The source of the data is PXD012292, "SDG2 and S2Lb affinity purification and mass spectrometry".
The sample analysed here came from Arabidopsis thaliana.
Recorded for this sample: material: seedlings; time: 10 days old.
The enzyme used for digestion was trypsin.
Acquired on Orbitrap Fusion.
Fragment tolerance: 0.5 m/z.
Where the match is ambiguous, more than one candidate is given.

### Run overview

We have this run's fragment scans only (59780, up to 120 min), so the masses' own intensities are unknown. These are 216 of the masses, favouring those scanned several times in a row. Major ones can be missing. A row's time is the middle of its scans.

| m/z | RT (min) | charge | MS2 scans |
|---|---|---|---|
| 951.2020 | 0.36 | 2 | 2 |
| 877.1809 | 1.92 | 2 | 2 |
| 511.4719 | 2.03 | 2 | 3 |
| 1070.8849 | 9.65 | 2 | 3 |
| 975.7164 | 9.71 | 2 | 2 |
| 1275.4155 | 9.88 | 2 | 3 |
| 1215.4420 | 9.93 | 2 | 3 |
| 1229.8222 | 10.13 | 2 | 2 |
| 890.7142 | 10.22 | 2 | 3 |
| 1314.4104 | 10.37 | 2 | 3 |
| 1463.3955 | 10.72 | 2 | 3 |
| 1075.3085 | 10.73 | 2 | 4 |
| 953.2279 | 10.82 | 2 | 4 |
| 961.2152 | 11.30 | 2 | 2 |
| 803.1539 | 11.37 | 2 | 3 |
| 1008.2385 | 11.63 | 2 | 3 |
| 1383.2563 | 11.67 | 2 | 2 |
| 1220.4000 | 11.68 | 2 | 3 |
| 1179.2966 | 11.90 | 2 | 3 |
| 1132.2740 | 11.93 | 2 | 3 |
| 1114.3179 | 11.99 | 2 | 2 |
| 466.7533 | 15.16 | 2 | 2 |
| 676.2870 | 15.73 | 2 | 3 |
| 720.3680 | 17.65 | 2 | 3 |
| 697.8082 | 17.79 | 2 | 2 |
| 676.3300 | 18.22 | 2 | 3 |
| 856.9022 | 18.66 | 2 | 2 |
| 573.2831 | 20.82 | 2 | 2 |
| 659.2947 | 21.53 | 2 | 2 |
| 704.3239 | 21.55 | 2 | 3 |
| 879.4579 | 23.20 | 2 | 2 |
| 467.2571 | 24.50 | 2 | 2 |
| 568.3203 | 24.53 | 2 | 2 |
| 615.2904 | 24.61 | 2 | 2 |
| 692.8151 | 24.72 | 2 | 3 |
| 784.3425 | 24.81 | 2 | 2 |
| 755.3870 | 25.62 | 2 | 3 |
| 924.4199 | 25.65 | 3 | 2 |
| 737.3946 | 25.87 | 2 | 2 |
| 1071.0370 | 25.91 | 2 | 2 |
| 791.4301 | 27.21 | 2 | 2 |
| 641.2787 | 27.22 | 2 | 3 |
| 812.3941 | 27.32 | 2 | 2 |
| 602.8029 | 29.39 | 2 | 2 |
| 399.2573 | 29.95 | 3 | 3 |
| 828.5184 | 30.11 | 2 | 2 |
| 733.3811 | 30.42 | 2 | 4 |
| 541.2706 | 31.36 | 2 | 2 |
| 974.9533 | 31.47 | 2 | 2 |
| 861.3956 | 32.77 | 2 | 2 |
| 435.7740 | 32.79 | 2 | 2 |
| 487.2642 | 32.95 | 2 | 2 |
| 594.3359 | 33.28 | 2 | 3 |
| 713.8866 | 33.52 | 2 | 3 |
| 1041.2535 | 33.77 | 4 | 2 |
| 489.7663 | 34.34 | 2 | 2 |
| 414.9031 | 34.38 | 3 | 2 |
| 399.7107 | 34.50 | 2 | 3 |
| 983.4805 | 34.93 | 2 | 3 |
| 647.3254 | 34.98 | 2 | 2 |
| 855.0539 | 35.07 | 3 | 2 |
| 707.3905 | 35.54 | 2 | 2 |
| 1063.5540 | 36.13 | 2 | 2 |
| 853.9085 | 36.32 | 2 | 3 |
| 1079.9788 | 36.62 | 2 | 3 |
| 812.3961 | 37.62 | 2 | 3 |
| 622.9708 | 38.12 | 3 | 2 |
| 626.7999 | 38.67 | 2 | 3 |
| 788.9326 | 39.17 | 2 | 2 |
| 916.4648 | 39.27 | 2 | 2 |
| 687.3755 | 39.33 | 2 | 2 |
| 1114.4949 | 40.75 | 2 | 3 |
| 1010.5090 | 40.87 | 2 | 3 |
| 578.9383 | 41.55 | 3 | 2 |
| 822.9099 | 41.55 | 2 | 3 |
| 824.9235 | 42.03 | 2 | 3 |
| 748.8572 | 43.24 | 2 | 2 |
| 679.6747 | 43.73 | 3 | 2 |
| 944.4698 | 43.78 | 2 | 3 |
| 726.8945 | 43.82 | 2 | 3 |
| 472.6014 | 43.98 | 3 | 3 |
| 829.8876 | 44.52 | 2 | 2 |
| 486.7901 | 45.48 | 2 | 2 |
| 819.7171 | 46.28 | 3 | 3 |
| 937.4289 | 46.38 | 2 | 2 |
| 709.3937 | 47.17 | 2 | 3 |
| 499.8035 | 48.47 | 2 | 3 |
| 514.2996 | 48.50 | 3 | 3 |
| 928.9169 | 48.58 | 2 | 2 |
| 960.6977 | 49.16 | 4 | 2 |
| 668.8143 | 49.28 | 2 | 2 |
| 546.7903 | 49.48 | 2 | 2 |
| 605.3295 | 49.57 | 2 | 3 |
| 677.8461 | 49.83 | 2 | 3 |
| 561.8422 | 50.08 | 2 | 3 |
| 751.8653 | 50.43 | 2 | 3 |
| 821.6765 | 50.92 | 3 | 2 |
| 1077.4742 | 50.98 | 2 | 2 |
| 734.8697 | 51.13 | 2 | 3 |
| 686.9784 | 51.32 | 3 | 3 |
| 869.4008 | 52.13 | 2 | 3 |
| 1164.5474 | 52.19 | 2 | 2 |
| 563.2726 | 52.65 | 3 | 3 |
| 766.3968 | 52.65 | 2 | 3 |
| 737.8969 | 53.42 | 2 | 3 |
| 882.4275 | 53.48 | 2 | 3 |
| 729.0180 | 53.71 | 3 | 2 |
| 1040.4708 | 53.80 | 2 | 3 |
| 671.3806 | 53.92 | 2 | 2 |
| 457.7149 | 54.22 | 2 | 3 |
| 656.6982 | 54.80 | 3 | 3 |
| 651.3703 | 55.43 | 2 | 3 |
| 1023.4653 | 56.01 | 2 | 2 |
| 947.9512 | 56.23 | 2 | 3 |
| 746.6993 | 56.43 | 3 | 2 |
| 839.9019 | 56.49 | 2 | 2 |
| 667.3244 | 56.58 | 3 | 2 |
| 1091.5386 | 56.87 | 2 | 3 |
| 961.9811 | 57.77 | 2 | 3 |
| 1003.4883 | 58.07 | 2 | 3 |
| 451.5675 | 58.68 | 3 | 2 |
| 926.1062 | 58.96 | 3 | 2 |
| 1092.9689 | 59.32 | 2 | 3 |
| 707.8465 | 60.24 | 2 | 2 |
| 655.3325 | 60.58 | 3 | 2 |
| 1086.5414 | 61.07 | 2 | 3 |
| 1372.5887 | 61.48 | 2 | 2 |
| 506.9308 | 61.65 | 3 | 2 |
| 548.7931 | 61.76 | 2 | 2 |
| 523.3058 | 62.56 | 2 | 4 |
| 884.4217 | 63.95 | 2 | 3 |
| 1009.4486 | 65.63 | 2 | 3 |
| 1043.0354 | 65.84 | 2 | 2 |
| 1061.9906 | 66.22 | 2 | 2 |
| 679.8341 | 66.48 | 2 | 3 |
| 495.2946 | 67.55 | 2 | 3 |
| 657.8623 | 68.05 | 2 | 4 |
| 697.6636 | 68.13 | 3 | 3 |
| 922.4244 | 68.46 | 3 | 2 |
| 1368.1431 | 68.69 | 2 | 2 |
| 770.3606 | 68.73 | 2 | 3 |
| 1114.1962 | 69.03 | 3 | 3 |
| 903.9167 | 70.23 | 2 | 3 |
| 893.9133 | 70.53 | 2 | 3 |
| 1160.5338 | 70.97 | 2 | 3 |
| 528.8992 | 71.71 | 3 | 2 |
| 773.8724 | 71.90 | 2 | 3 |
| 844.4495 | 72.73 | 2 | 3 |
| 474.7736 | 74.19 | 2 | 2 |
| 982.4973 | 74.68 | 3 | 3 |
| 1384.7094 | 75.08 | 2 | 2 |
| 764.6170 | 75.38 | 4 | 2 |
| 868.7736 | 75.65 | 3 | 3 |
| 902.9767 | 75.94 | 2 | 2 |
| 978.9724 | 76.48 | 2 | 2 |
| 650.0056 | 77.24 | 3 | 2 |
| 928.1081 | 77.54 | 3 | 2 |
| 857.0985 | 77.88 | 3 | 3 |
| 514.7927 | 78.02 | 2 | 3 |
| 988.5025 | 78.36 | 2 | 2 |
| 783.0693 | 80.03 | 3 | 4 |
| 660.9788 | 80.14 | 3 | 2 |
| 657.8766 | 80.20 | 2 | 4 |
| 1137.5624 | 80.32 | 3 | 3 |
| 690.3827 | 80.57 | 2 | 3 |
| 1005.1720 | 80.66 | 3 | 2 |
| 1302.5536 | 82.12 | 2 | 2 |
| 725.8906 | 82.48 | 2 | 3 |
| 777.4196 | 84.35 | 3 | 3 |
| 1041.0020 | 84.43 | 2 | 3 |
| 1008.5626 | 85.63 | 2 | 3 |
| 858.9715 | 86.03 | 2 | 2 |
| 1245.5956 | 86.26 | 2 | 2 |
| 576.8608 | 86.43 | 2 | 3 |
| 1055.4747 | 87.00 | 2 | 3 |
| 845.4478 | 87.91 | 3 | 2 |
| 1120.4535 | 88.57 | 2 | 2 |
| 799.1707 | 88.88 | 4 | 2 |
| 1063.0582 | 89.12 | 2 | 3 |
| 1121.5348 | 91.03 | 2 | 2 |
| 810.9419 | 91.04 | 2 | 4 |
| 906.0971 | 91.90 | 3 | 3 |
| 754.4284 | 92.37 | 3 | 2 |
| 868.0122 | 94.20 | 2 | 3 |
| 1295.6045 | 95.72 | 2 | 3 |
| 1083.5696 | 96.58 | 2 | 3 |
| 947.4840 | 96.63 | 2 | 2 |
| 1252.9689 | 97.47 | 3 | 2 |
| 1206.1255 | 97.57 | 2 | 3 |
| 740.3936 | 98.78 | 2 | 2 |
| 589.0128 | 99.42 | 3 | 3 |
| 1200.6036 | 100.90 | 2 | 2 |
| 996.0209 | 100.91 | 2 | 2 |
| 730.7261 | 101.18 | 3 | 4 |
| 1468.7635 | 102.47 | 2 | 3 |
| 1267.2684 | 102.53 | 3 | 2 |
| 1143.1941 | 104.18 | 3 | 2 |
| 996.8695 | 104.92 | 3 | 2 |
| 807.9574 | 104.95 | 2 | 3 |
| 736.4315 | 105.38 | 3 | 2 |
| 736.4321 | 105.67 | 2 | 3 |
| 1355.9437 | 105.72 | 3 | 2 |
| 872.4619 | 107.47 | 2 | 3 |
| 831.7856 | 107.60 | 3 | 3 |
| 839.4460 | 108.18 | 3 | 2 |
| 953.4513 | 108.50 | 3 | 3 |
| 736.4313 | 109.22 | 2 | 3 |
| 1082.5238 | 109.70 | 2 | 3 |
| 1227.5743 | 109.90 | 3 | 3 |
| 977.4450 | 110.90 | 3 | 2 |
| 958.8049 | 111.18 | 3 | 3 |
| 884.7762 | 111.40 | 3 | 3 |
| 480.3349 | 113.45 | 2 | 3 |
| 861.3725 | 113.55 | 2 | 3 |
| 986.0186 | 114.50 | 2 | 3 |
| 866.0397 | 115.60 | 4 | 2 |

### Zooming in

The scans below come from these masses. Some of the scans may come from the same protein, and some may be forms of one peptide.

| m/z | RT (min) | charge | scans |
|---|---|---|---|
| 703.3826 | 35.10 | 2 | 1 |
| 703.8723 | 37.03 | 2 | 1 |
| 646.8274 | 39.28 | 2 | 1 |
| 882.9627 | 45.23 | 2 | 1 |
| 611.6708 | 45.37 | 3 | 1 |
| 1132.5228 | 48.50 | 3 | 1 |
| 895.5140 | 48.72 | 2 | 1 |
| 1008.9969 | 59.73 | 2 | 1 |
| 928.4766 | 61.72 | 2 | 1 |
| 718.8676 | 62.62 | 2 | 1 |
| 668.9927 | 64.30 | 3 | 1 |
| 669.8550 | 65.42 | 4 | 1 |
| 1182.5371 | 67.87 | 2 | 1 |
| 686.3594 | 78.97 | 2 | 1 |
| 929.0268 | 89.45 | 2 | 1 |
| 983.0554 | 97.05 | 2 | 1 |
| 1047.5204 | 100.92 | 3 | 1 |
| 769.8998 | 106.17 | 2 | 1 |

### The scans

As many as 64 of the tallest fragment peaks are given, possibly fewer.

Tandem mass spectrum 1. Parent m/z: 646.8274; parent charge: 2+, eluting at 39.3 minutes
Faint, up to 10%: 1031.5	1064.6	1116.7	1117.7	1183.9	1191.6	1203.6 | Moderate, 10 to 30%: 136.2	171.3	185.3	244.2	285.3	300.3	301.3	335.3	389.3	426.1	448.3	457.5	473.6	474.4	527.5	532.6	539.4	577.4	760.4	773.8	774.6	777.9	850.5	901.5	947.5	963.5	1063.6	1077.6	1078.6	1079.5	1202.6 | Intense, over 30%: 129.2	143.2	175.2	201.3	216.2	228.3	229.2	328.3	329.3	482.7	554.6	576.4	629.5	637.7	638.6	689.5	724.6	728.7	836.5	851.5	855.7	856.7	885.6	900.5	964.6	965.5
Ions assigned: [(175.2, "y1 +R"), (335.3, "y2 +C(+57.02)"), (448.3, "y3 +L"), (576.4, "y5 +GA"), (689.5, "y6 +I"), (836.5, "y7 +M(+15.99)"), (964.6, "y8 +Q"), (1077.6, "y9 +I"), (539.4, "y9(2+)"), (1191.6, "y10 +N"), (216.2, "b2 +TN"), (457.5, "b4 +IQ"), (774.6, "b7 +M(+15.99)IG"), (947.5, "y8-17"), (637.7, "precursor-18(2+)"), (577.4, "y5 13C"), (965.5, "y8 13C"), (1078.6, "y9 13C")]
Peptide call: TNIQM(+15.99)IGALC(+57.02)R
Chance of being right: 0.99
Alternative assignments: none close

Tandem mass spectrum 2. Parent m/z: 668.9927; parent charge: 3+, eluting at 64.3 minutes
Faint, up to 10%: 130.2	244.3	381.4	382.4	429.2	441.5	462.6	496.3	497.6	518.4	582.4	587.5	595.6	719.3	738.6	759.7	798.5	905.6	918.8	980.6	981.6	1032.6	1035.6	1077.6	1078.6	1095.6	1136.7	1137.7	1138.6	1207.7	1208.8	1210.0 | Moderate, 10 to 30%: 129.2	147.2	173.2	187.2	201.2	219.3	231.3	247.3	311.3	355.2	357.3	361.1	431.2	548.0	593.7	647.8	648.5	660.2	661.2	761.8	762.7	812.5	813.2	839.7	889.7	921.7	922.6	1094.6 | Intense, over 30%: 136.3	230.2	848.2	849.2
Ions assigned: [(147.2, "y1 +K"), (381.4, "y3 +SF"), (496.3, "y4 +D"), (738.6, "y6 +NK"), (980.6, "y8 +EL"), (1094.6, "y9 +N"), (548.0, "y9(2+)"), (1207.7, "y10 +L"), (661.2, "y11(2+) +L"), (761.8, "y13(2+) +SD"), (812.5, "y14(2+) +T"), (848.2, "y15(2+) +A"), (311.3, "b2 +YM(+15.99)"), (798.5, "b7"), (813.2, "b14(2+)"), (129.2, "y1-18"), (1077.6, "y9-17"), (595.6, "y10-18(2+)"), (1136.7, "b10-18"), (136.3, "Y immonium"), (1095.6, "y9 13C"), (1137.7, "b10-18 13C"), (1208.8, "y10 13C")]
Peptide call: YM(+15.99)ATSDLLNELNKDSFK
Chance of being right: 0.99
Alternative assignments: none close

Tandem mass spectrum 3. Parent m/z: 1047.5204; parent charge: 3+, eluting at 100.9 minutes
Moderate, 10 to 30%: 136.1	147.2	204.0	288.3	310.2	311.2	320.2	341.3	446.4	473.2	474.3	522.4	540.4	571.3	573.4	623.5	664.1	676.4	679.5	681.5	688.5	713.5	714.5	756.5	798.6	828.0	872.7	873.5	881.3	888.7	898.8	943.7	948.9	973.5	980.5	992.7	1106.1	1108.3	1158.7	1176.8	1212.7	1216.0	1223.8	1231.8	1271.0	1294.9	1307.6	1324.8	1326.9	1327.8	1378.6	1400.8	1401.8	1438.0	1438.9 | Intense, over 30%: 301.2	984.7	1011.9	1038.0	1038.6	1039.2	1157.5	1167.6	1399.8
Ions assigned: none made
Peptide call: not identified

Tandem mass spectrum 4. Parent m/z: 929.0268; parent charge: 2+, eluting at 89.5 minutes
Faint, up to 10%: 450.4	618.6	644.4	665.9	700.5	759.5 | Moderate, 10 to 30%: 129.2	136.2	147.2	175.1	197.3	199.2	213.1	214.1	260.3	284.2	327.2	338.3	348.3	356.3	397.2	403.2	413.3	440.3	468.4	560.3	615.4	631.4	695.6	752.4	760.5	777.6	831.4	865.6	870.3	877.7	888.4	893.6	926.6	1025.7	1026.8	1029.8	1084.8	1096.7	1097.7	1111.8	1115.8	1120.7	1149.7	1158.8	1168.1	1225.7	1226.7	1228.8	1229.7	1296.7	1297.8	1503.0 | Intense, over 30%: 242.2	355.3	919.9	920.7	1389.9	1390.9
Ions assigned: [(147.2, "y1 +K"), (260.3, "y2 +L"), (759.5, "y7"), (1389.9, "y13"), (695.6, "y13(2+)"), (1503.0, "y14 +L"), (242.2, "b2 +QL"), (355.3, "b3 +L"), (468.4, "b4 +L"), (129.2, "y1-18"), (338.3, "b3-17"), (450.4, "b4-18"), (214.1, "a2"), (327.2, "a3"), (440.3, "a4"), (919.9, "precursor-18(2+)"), (1390.9, "y13 13C")]
Peptide call: QLLLPSFAVEGQSNLLK
Chance of being right: 0.98
Alternative assignments: none close

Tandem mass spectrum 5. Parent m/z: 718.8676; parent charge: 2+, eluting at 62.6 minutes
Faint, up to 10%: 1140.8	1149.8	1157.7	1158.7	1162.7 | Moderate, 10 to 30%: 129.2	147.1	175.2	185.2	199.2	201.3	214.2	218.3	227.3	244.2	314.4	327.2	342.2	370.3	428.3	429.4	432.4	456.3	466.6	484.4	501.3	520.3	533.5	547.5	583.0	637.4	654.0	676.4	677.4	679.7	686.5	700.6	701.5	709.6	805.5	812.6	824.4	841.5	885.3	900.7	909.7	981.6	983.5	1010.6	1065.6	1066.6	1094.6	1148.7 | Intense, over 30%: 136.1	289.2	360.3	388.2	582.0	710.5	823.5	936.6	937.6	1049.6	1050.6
Ions assigned: [(218.3, "y2 +AK"), (432.4, "y4 +DV"), (547.5, "y5 +D"), (676.4, "y6 +E"), (823.5, "y7 +F"), (936.6, "y8 +L"), (1049.6, "y9 +L"), (1148.7, "y10 +V"), (175.2, "b2 +SS"), (289.2, "b3 +N"), (388.2, "b4 +V"), (501.3, "b5 +L"), (129.2, "y1-18"), (370.3, "b4-18"), (484.4, "b5-17"), (360.3, "a4"), (147.1, "y1 or a2"), (824.4, "y7 13C"), (937.6, "y8 13C"), (1050.6, "y9 13C"), (1149.8, "y10 13C")]
Peptide call: SSNVLLFEDDVAK
Chance of being right: 0.99
Alternative assignments: none close

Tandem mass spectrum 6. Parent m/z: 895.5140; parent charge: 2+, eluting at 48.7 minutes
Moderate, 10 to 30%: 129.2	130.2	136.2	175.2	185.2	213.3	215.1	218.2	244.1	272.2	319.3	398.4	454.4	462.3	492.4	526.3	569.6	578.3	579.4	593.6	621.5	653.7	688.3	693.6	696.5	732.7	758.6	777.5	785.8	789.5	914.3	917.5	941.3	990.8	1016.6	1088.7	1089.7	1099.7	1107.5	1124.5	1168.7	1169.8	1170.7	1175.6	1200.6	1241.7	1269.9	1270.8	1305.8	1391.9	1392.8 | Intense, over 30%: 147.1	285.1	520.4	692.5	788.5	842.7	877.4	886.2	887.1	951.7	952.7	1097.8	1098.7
Ions assigned: [(147.1, "y1 +K"), (520.4, "y4 +PYI"), (1097.8, "y9"), (1168.7, "y10 +A"), (1305.8, "y11 +H"), (653.7, "y11(2+)"), (732.7, "y13(2+) +AS"), (213.3, "b2 +LV"), (621.5, "b6"), (692.5, "b7 +A"), (1269.9, "b12"), (129.2, "y1-18"), (185.2, "a2"), (886.2, "precursor-18(2+)"), (136.2, "Y immonium"), (693.6, "b7 13C"), (1098.7, "y9 13C"), (1169.8, "y10 13C")]
Peptide call: LVLASHAPPVFHPYIK at M+1
Chance of being right: 0.99
Alternative assignments: none close

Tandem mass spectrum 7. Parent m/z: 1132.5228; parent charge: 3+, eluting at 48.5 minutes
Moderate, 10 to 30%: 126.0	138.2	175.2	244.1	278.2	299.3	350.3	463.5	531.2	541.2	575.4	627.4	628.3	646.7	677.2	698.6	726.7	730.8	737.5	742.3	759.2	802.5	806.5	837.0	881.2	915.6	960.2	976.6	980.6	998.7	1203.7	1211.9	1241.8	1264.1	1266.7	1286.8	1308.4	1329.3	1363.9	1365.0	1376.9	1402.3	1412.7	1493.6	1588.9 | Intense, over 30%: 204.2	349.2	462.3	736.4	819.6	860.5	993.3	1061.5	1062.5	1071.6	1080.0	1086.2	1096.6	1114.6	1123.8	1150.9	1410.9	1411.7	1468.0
Ions assigned: [(175.2, "y1 +R"), (806.5, "y9"), (980.6, "y11 +SS"), (278.2, "b2 +YN"), (349.2, "b3 +A"), (462.3, "b4 +I"), (541.2, "b10(2+)"), (802.5, "a8"), (575.4, "b5 or y6"), (1410.9, "y28(2+) or b27(2+)")]
Peptide call: YNAILPASNHFQEGQVVNESESSSSSGATGNGR at M+1
Chance of being right: 0.75
Alternative assignments: YNAILPASNHFQEGQVVN(+0.98)ESESSSSSGATGNGR [0.10]
Deamidation and a 13C precursor both add about 1 Da.

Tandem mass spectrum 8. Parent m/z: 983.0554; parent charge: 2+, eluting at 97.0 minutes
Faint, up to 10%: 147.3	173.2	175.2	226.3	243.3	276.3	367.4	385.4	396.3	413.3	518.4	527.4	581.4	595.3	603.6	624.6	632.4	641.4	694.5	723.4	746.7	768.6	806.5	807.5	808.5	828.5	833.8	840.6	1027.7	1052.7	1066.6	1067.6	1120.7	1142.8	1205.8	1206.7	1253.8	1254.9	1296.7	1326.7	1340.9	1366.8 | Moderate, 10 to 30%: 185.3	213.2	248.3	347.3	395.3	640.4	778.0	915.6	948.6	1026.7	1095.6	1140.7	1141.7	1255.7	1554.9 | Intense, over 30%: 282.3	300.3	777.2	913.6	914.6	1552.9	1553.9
Ions assigned: [(175.2, "y1 +R"), (276.3, "y2 +T"), (518.4, "y4 +LE"), (632.4, "y5 +N"), (913.6, "y8 +PLA"), (1026.7, "y9 +I"), (1140.7, "y10 +N"), (1253.8, "y11 +L"), (1340.9, "y12 +S"), (1552.9, "y14 +PD"), (777.2, "y14(2+)"), (833.8, "y15(2+) +L"), (213.2, "b2 +IV"), (300.3, "b3 +S"), (413.3, "b4 +L"), (1052.7, "b10"), (282.3, "b3-18"), (395.3, "b4-18"), (694.5, "b7-18"), (185.3, "a2"), (385.4, "a4"), (914.6, "y8 13C"), (1027.7, "y9 13C"), (1141.7, "y10 13C"), (1254.9, "y11 13C"), (1553.9, "y14 13C")]
Peptide call: IVSLPDSLNIPLANLETR
Chance of being right: 0.99
Alternative assignments: none close

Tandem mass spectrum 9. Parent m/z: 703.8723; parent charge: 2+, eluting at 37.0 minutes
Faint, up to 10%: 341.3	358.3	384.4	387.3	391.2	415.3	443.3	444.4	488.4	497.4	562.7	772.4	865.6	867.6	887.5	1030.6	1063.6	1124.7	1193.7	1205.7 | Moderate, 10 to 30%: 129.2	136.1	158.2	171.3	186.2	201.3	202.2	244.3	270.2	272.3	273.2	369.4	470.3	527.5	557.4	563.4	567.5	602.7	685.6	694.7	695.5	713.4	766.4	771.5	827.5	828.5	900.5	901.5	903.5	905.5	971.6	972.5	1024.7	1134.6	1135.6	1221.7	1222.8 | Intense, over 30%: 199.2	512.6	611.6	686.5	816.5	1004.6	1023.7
Ions assigned: [(272.3, "y2 +PR"), (470.3, "y4 +VV"), (527.5, "y5 +G"), (713.4, "y7 +AN(+0.98)"), (827.5, "y8 +N"), (1023.7, "y10 +PV"), (512.6, "y10(2+)"), (1124.7, "y11 +T"), (1221.7, "y12 +P"), (611.6, "y12(2+)"), (186.2, "b2 +NA"), (384.4, "b4 +PT"), (563.4, "b6-17"), (158.2, "a2 or y1-17"), (828.5, "y8 13C"), (1024.7, "y10 13C"), (1222.8, "y12 13C")]
Peptide call: NAPTPVNAN(+0.98)GVVPR
Chance of being right: 0.95
Alternative assignments: none close

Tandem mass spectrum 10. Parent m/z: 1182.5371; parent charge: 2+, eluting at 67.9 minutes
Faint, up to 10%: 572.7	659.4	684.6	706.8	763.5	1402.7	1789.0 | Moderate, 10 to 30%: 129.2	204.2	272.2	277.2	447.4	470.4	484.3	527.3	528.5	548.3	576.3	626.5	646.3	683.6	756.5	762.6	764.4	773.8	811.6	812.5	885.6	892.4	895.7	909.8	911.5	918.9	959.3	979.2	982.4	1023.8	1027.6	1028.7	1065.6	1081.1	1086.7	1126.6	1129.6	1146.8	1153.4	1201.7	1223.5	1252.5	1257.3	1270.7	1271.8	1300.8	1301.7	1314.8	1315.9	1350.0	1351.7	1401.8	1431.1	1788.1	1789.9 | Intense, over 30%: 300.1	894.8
Ions assigned: [(470.4, "y4"), (527.3, "y5 +G"), (626.5, "y6 +V"), (811.6, "y8 +GQ"), (1027.6, "y10 +SE"), (1300.8, "y13 +GSE"), (1401.8, "y14 +T"), (894.8, "y17(2+) +PEC(+57.02)"), (959.3, "y18(2+) +E"), (300.1, "b2 +LW"), (447.4, "b3 +F"), (576.3, "b4 +E"), (548.3, "a4"), (272.2, "y2 or a2"), (1301.7, "y13 13C"), (1402.7, "y14 13C")]
Peptide call: LWFEPEC(+57.02)TGSESEGQVGPTPR at M+1
Chance of being right: 0.98
Alternative assignments: none close

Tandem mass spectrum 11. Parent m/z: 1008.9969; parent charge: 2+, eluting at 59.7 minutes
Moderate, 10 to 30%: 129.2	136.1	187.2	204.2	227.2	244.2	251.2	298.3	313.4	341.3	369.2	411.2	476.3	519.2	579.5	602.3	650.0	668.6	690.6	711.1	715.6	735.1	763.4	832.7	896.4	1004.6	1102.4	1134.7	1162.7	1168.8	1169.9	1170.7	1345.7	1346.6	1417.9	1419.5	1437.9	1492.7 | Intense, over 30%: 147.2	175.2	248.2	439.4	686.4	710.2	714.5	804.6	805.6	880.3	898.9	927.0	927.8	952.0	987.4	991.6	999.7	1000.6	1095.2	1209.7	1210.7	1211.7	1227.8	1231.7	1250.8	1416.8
Ions assigned: [(175.2, "y1 +R"), (1231.7, "y10"), (1345.7, "y11 +N"), (1492.7, "y12 +F"), (952.0, "y16(2+)"), (227.2, "b2 +IL"), (298.3, "b3 +A"), (411.2, "b4 +L"), (650.0, "b11(2+)"), (714.5, "b12(2+) +E"), (313.4, "y3-18"), (999.7, "precursor-18(2+)"), (1346.6, "y11 13C")]
Peptide call: ILALLFNHC(+57.02)ESEEEGVR at M+1
Chance of being right: 0.99
Alternative assignments: none close

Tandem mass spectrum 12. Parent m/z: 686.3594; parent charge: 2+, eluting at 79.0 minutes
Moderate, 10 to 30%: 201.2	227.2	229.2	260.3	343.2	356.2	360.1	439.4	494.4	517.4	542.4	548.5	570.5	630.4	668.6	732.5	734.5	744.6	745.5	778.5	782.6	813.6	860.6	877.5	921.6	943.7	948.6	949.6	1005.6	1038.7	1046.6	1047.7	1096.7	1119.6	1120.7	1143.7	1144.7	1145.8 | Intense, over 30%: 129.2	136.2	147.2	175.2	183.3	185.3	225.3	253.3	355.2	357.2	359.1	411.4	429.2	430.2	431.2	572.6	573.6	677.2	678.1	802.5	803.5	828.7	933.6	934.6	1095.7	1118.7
Ions assigned: [(147.2, "y1 +K"), (260.3, "y2 +L"), (517.4, "y4 +WA"), (630.4, "y5 +L"), (745.5, "y6 +D"), (802.5, "y7 +G"), (933.6, "y8 +M"), (1046.6, "y9 +I"), (1143.7, "y10 +P"), (572.6, "y10(2+)"), (229.2, "b4"), (439.4, "b6 +PI"), (570.5, "b7 +M"), (129.2, "y1-18"), (201.2, "a4"), (677.2, "precursor-18(2+)"), (803.5, "y7 13C"), (934.6, "y8 13C")]
Peptide call: GGGGPIMGDLWALK
Chance of being right: 0.99
Alternative assignments: none close

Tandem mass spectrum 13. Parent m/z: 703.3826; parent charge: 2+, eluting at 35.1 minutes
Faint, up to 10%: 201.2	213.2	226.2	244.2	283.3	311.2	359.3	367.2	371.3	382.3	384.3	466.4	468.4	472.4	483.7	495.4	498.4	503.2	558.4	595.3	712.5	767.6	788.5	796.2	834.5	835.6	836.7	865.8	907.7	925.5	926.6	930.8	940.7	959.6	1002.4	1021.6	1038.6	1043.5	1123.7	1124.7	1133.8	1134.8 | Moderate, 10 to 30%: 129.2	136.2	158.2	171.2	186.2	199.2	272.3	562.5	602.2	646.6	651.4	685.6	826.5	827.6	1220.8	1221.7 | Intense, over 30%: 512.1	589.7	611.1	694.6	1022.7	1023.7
Compared with scan 9, this peptide measures about 0.98 Da lighter. Recurring here: scan 9's b2, b4 and y2.
Ions assigned: [(272.3, "y2 +PR"), (371.3, "y3 +V"), (712.5, "y7"), (826.5, "y8 +N"), (925.5, "y9 +V"), (1022.7, "y10 +P"), (512.1, "y10(2+)"), (1123.7, "y11 +T"), (1220.8, "y12 +P"), (611.1, "y12(2+)"), (646.6, "y13(2+) +A"), (186.2, "b2 +NA"), (283.3, "b3 +P"), (384.3, "b4 +T"), (367.2, "b4-17"), (158.2, "a2 or y1-17"), (562.5, "b6-18 or y11(2+)"), (694.6, "precursor-18(2+)"), (827.6, "y8 13C"), (926.6, "y9 13C"), (1023.7, "y10 13C"), (1124.7, "y11 13C"), (1221.7, "y12 13C")]
Peptide call: NAPTPVNANGVVPR
Chance of being right: 0.99
Alternative assignments: none close

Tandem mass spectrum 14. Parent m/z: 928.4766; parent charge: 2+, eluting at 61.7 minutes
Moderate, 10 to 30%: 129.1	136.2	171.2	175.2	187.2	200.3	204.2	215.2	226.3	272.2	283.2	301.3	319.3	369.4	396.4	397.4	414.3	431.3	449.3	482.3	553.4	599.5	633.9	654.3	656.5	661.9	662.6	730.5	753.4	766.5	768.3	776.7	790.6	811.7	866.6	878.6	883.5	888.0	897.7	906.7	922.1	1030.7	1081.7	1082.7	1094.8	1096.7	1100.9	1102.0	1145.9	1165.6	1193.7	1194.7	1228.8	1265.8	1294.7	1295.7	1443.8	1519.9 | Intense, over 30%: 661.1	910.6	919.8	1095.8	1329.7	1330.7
Ions assigned: [(319.3, "y3 +GDK"), (482.3, "y4 +Y"), (553.4, "y5 +A"), (654.3, "y6 +T"), (753.4, "y7 +V"), (866.6, "y8 +L"), (1081.7, "y10 +NT"), (1228.8, "y11 +M(+15.99)"), (1329.7, "y12 +T"), (200.3, "b2 +QA"), (301.3, "b3 +T"), (414.3, "b4 +L"), (129.1, "y1-18"), (283.2, "b3-18"), (396.4, "b4-18"), (397.4, "b4-17"), (1519.9, "b14-18"), (919.8, "precursor-18(2+)"), (136.2, "Y immonium"), (1330.7, "y12 13C")]
Peptide call: QATLITM(+15.99)NTLVTAYGDK
Chance of being right: 0.98
Alternative assignments: none close

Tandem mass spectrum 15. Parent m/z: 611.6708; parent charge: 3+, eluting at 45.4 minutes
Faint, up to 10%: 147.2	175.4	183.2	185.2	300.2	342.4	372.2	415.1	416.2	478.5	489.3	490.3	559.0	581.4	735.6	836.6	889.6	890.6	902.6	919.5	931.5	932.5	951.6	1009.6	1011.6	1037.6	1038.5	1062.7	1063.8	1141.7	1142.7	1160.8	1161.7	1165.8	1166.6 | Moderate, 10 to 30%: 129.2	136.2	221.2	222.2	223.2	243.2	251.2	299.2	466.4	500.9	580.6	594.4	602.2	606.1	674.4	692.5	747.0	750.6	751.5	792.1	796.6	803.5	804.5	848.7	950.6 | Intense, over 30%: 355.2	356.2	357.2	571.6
Ions assigned: [(175.4, "y1 +R"), (674.4, "y6"), (803.5, "y7 +E"), (931.5, "y8 +K"), (466.4, "y8(2+)"), (571.6, "y10(2+) +PL"), (792.1, "y14(2+)"), (848.7, "y15(2+) +L"), (251.2, "b2 +HL"), (183.2, "b3(2+) +N"), (478.5, "b4 +I"), (692.5, "b6 +VD"), (902.6, "b8 +PL"), (580.6, "b10(2+) +KE"), (223.2, "a2"), (804.5, "y7 13C")]
Peptide call: HLNIVDPLKETNNLGR
Chance of being right: 0.99
Alternative assignments: none close

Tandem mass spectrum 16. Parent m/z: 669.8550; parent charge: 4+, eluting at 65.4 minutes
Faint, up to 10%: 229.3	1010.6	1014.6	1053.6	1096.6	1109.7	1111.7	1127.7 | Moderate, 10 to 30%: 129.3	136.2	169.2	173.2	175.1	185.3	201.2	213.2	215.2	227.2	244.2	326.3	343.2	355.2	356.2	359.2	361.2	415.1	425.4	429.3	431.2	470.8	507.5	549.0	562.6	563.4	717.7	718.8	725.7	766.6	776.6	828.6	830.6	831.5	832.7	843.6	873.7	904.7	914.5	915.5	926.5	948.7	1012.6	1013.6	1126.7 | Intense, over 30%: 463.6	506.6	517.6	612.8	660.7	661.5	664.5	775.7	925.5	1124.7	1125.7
Ions assigned: [(175.1, "y1 +R"), (244.2, "y4(2+) +SKP"), (828.6, "y7 +PED"), (925.5, "y8 +P"), (463.6, "y8(2+)"), (1012.6, "y9 +S"), (1125.7, "y10 +L"), (775.7, "y14(2+)"), (517.6, "y14(3+)"), (664.5, "y18(3+)"), (169.2, "b2 +AP"), (431.2, "b4 +DF"), (914.5, "b8"), (506.6, "b9(2+) +P"), (1124.7, "b10 +L"), (660.7, "b12(2+) +PV"), (725.7, "b13(2+) +E"), (1096.6, "a10"), (926.5, "y8 13C"), (1013.6, "y9 13C"), (1126.7, "y10 13C")]
Peptide call: APDFRPTEPLPVEVLSPPEDSKPR at M+3
Chance of being right: 0.98
Alternative assignments: none close

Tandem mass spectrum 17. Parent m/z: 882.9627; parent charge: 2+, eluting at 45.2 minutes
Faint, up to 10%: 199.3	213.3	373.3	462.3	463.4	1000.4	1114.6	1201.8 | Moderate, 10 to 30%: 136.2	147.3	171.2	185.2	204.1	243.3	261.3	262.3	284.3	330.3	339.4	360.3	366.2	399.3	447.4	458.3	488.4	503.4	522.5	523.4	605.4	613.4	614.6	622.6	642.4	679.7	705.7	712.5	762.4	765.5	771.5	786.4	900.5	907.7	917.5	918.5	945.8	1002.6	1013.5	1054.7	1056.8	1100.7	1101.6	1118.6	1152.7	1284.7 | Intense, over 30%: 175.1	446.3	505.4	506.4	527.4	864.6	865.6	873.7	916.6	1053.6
Ions assigned: [(175.1, "y1 +R"), (506.4, "y4 +SED"), (605.4, "y5 +V"), (916.6, "y8 +PTL"), (1053.6, "y9 +H"), (527.4, "y9(2+)"), (1152.7, "y10 +V"), (705.7, "y12(2+) +EQ"), (243.3, "b2 +EI"), (613.4, "b5 +IEQ"), (712.5, "b6 +V"), (873.7, "precursor-18(2+)"), (917.5, "y8 13C"), (1054.7, "y9 13C")]
Peptide call: EIIEQVHPTLVSEDR
Chance of being right: 0.98
Alternative assignments: none close

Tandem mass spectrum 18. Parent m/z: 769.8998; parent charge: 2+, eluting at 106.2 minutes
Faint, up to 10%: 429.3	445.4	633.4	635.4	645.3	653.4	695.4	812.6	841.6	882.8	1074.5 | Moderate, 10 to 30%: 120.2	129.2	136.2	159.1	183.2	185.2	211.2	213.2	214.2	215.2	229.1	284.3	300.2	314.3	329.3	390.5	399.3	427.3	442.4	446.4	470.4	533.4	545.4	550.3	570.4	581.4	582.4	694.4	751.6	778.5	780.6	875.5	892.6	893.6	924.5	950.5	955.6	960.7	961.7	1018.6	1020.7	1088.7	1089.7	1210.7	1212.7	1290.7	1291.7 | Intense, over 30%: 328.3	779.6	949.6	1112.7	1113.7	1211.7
Ions assigned: [(446.4, "y3 +WLK"), (533.4, "y4 +S"), (892.6, "y7 +DML"), (949.6, "y8 +G"), (1112.7, "y9 +Y"), (1211.7, "y10 +V"), (215.2, "b2 +VD"), (328.3, "b3 +L"), (427.3, "b4 +V"), (129.2, "y1-18"), (429.3, "y3-17"), (300.2, "a3"), (399.3, "a4"), (875.5, "b8-18 or y7-17"), (136.2, "Y immonium"), (159.1, "W immonium"), (893.6, "y7 13C"), (950.5, "y8 13C"), (1113.7, "y9 13C"), (1212.7, "y10 13C")]
Peptide call: VDLVYGDMLSWLK
Chance of being right: 0.99
Alternative assignments: none close

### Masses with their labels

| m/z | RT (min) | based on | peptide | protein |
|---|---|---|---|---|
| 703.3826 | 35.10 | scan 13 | NAPTPVNANGVVPR | PAP/OAS1 substrate-binding domain superfamily (A0A654FEX3) |
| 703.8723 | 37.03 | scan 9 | NAPTPVNAN(+0.98)GVVPR | PAP/OAS1 substrate-binding domain superfamily (A0A654FEX3) |
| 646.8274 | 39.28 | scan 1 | TNIQM(+15.99)IGALC(+57.02)R | CAND1 |
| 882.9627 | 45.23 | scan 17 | EIIEQVHPTLVSEDR | PAP/OAS1 substrate-binding domain superfamily (A0A654FEX3) |
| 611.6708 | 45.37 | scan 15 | HLNIVDPLKETNNLGR | PAP/OAS1 substrate-binding domain superfamily (A0A654FEX3) |
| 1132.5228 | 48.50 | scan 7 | YNAILPASNHFQEGQVVNESESSSSSGATGNGR at M+1 (uncertain) | PAP/OAS1 substrate-binding domain superfamily (A0A654FEX3) |
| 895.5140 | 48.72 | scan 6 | LVLASHAPPVFHPYIK at M+1 | CAND1 |
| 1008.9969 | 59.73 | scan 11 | ILALLFNHC(+57.02)ESEEEGVR at M+1 | CAND1 |
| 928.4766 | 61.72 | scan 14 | QATLITM(+15.99)NTLVTAYGDK | CAND1 |
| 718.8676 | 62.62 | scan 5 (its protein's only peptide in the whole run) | SSNVLLFEDDVAK | At2g47060 (rests on one peptide) |
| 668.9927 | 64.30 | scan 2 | YM(+15.99)ATSDLLNELNKDSFK | CAND1 |
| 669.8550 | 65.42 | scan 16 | APDFRPTEPLPVEVLSPPEDSKPR at M+3 | PAP/OAS1 substrate-binding domain superfamily (A0A654FEX3) |
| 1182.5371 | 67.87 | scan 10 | LWFEPEC(+57.02)TGSESEGQVGPTPR at M+1 | Galactose oxidase/kelch repeat superfamily protein (A0A178VRJ0) |
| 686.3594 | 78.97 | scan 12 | GGGGPIMGDLWALK | Galactose oxidase/kelch repeat superfamily protein (A0A178VRJ0) |
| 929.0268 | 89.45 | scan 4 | QLLLPSFAVEGQSNLLK | MOCS3 |
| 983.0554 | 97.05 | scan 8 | IVSLPDSLNIPLANLETR | MOCS3 |
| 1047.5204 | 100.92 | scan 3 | unknown | - |
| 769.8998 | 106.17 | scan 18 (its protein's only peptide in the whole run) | VDLVYGDMLSWLK | MAGL16 (rests on one peptide) |

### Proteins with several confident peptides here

- Scans 1, 2, 6, 11 and 14: 5 peptides of Cullin-associated NEDD8-dissociated protein 1 (CAND1, Q8L5Y6). These scans cover residues 24-40, 230-240, 496-511, 661-677 and 932-948 of its 1219 residues.
- Scans 4 and 8: 2 peptides of Adenylyltransferase and sulfurtransferase MOCS3 (MOCS3, Q9ZNW0). These scans cover residues 75-91 and 375-392 of its 464 residues.
- Scans 7, 9, 13, 15, 16 and 17: 5 peptides of PAP/OAS1 substrate-binding domain superfamily (AN1_LOCUS15522, A0A654FEX3). These scans cover residues 43-57, 307-322, 389-421, 635-648 and 764-787 of its 829 residues.
- Scans 10 and 12: 2 peptides of Galactose oxidase/kelch repeat superfamily protein (AXX17_At2g33070, A0A178VRJ0). These scans cover residues 57-77 and 197-210 of its 525 residues.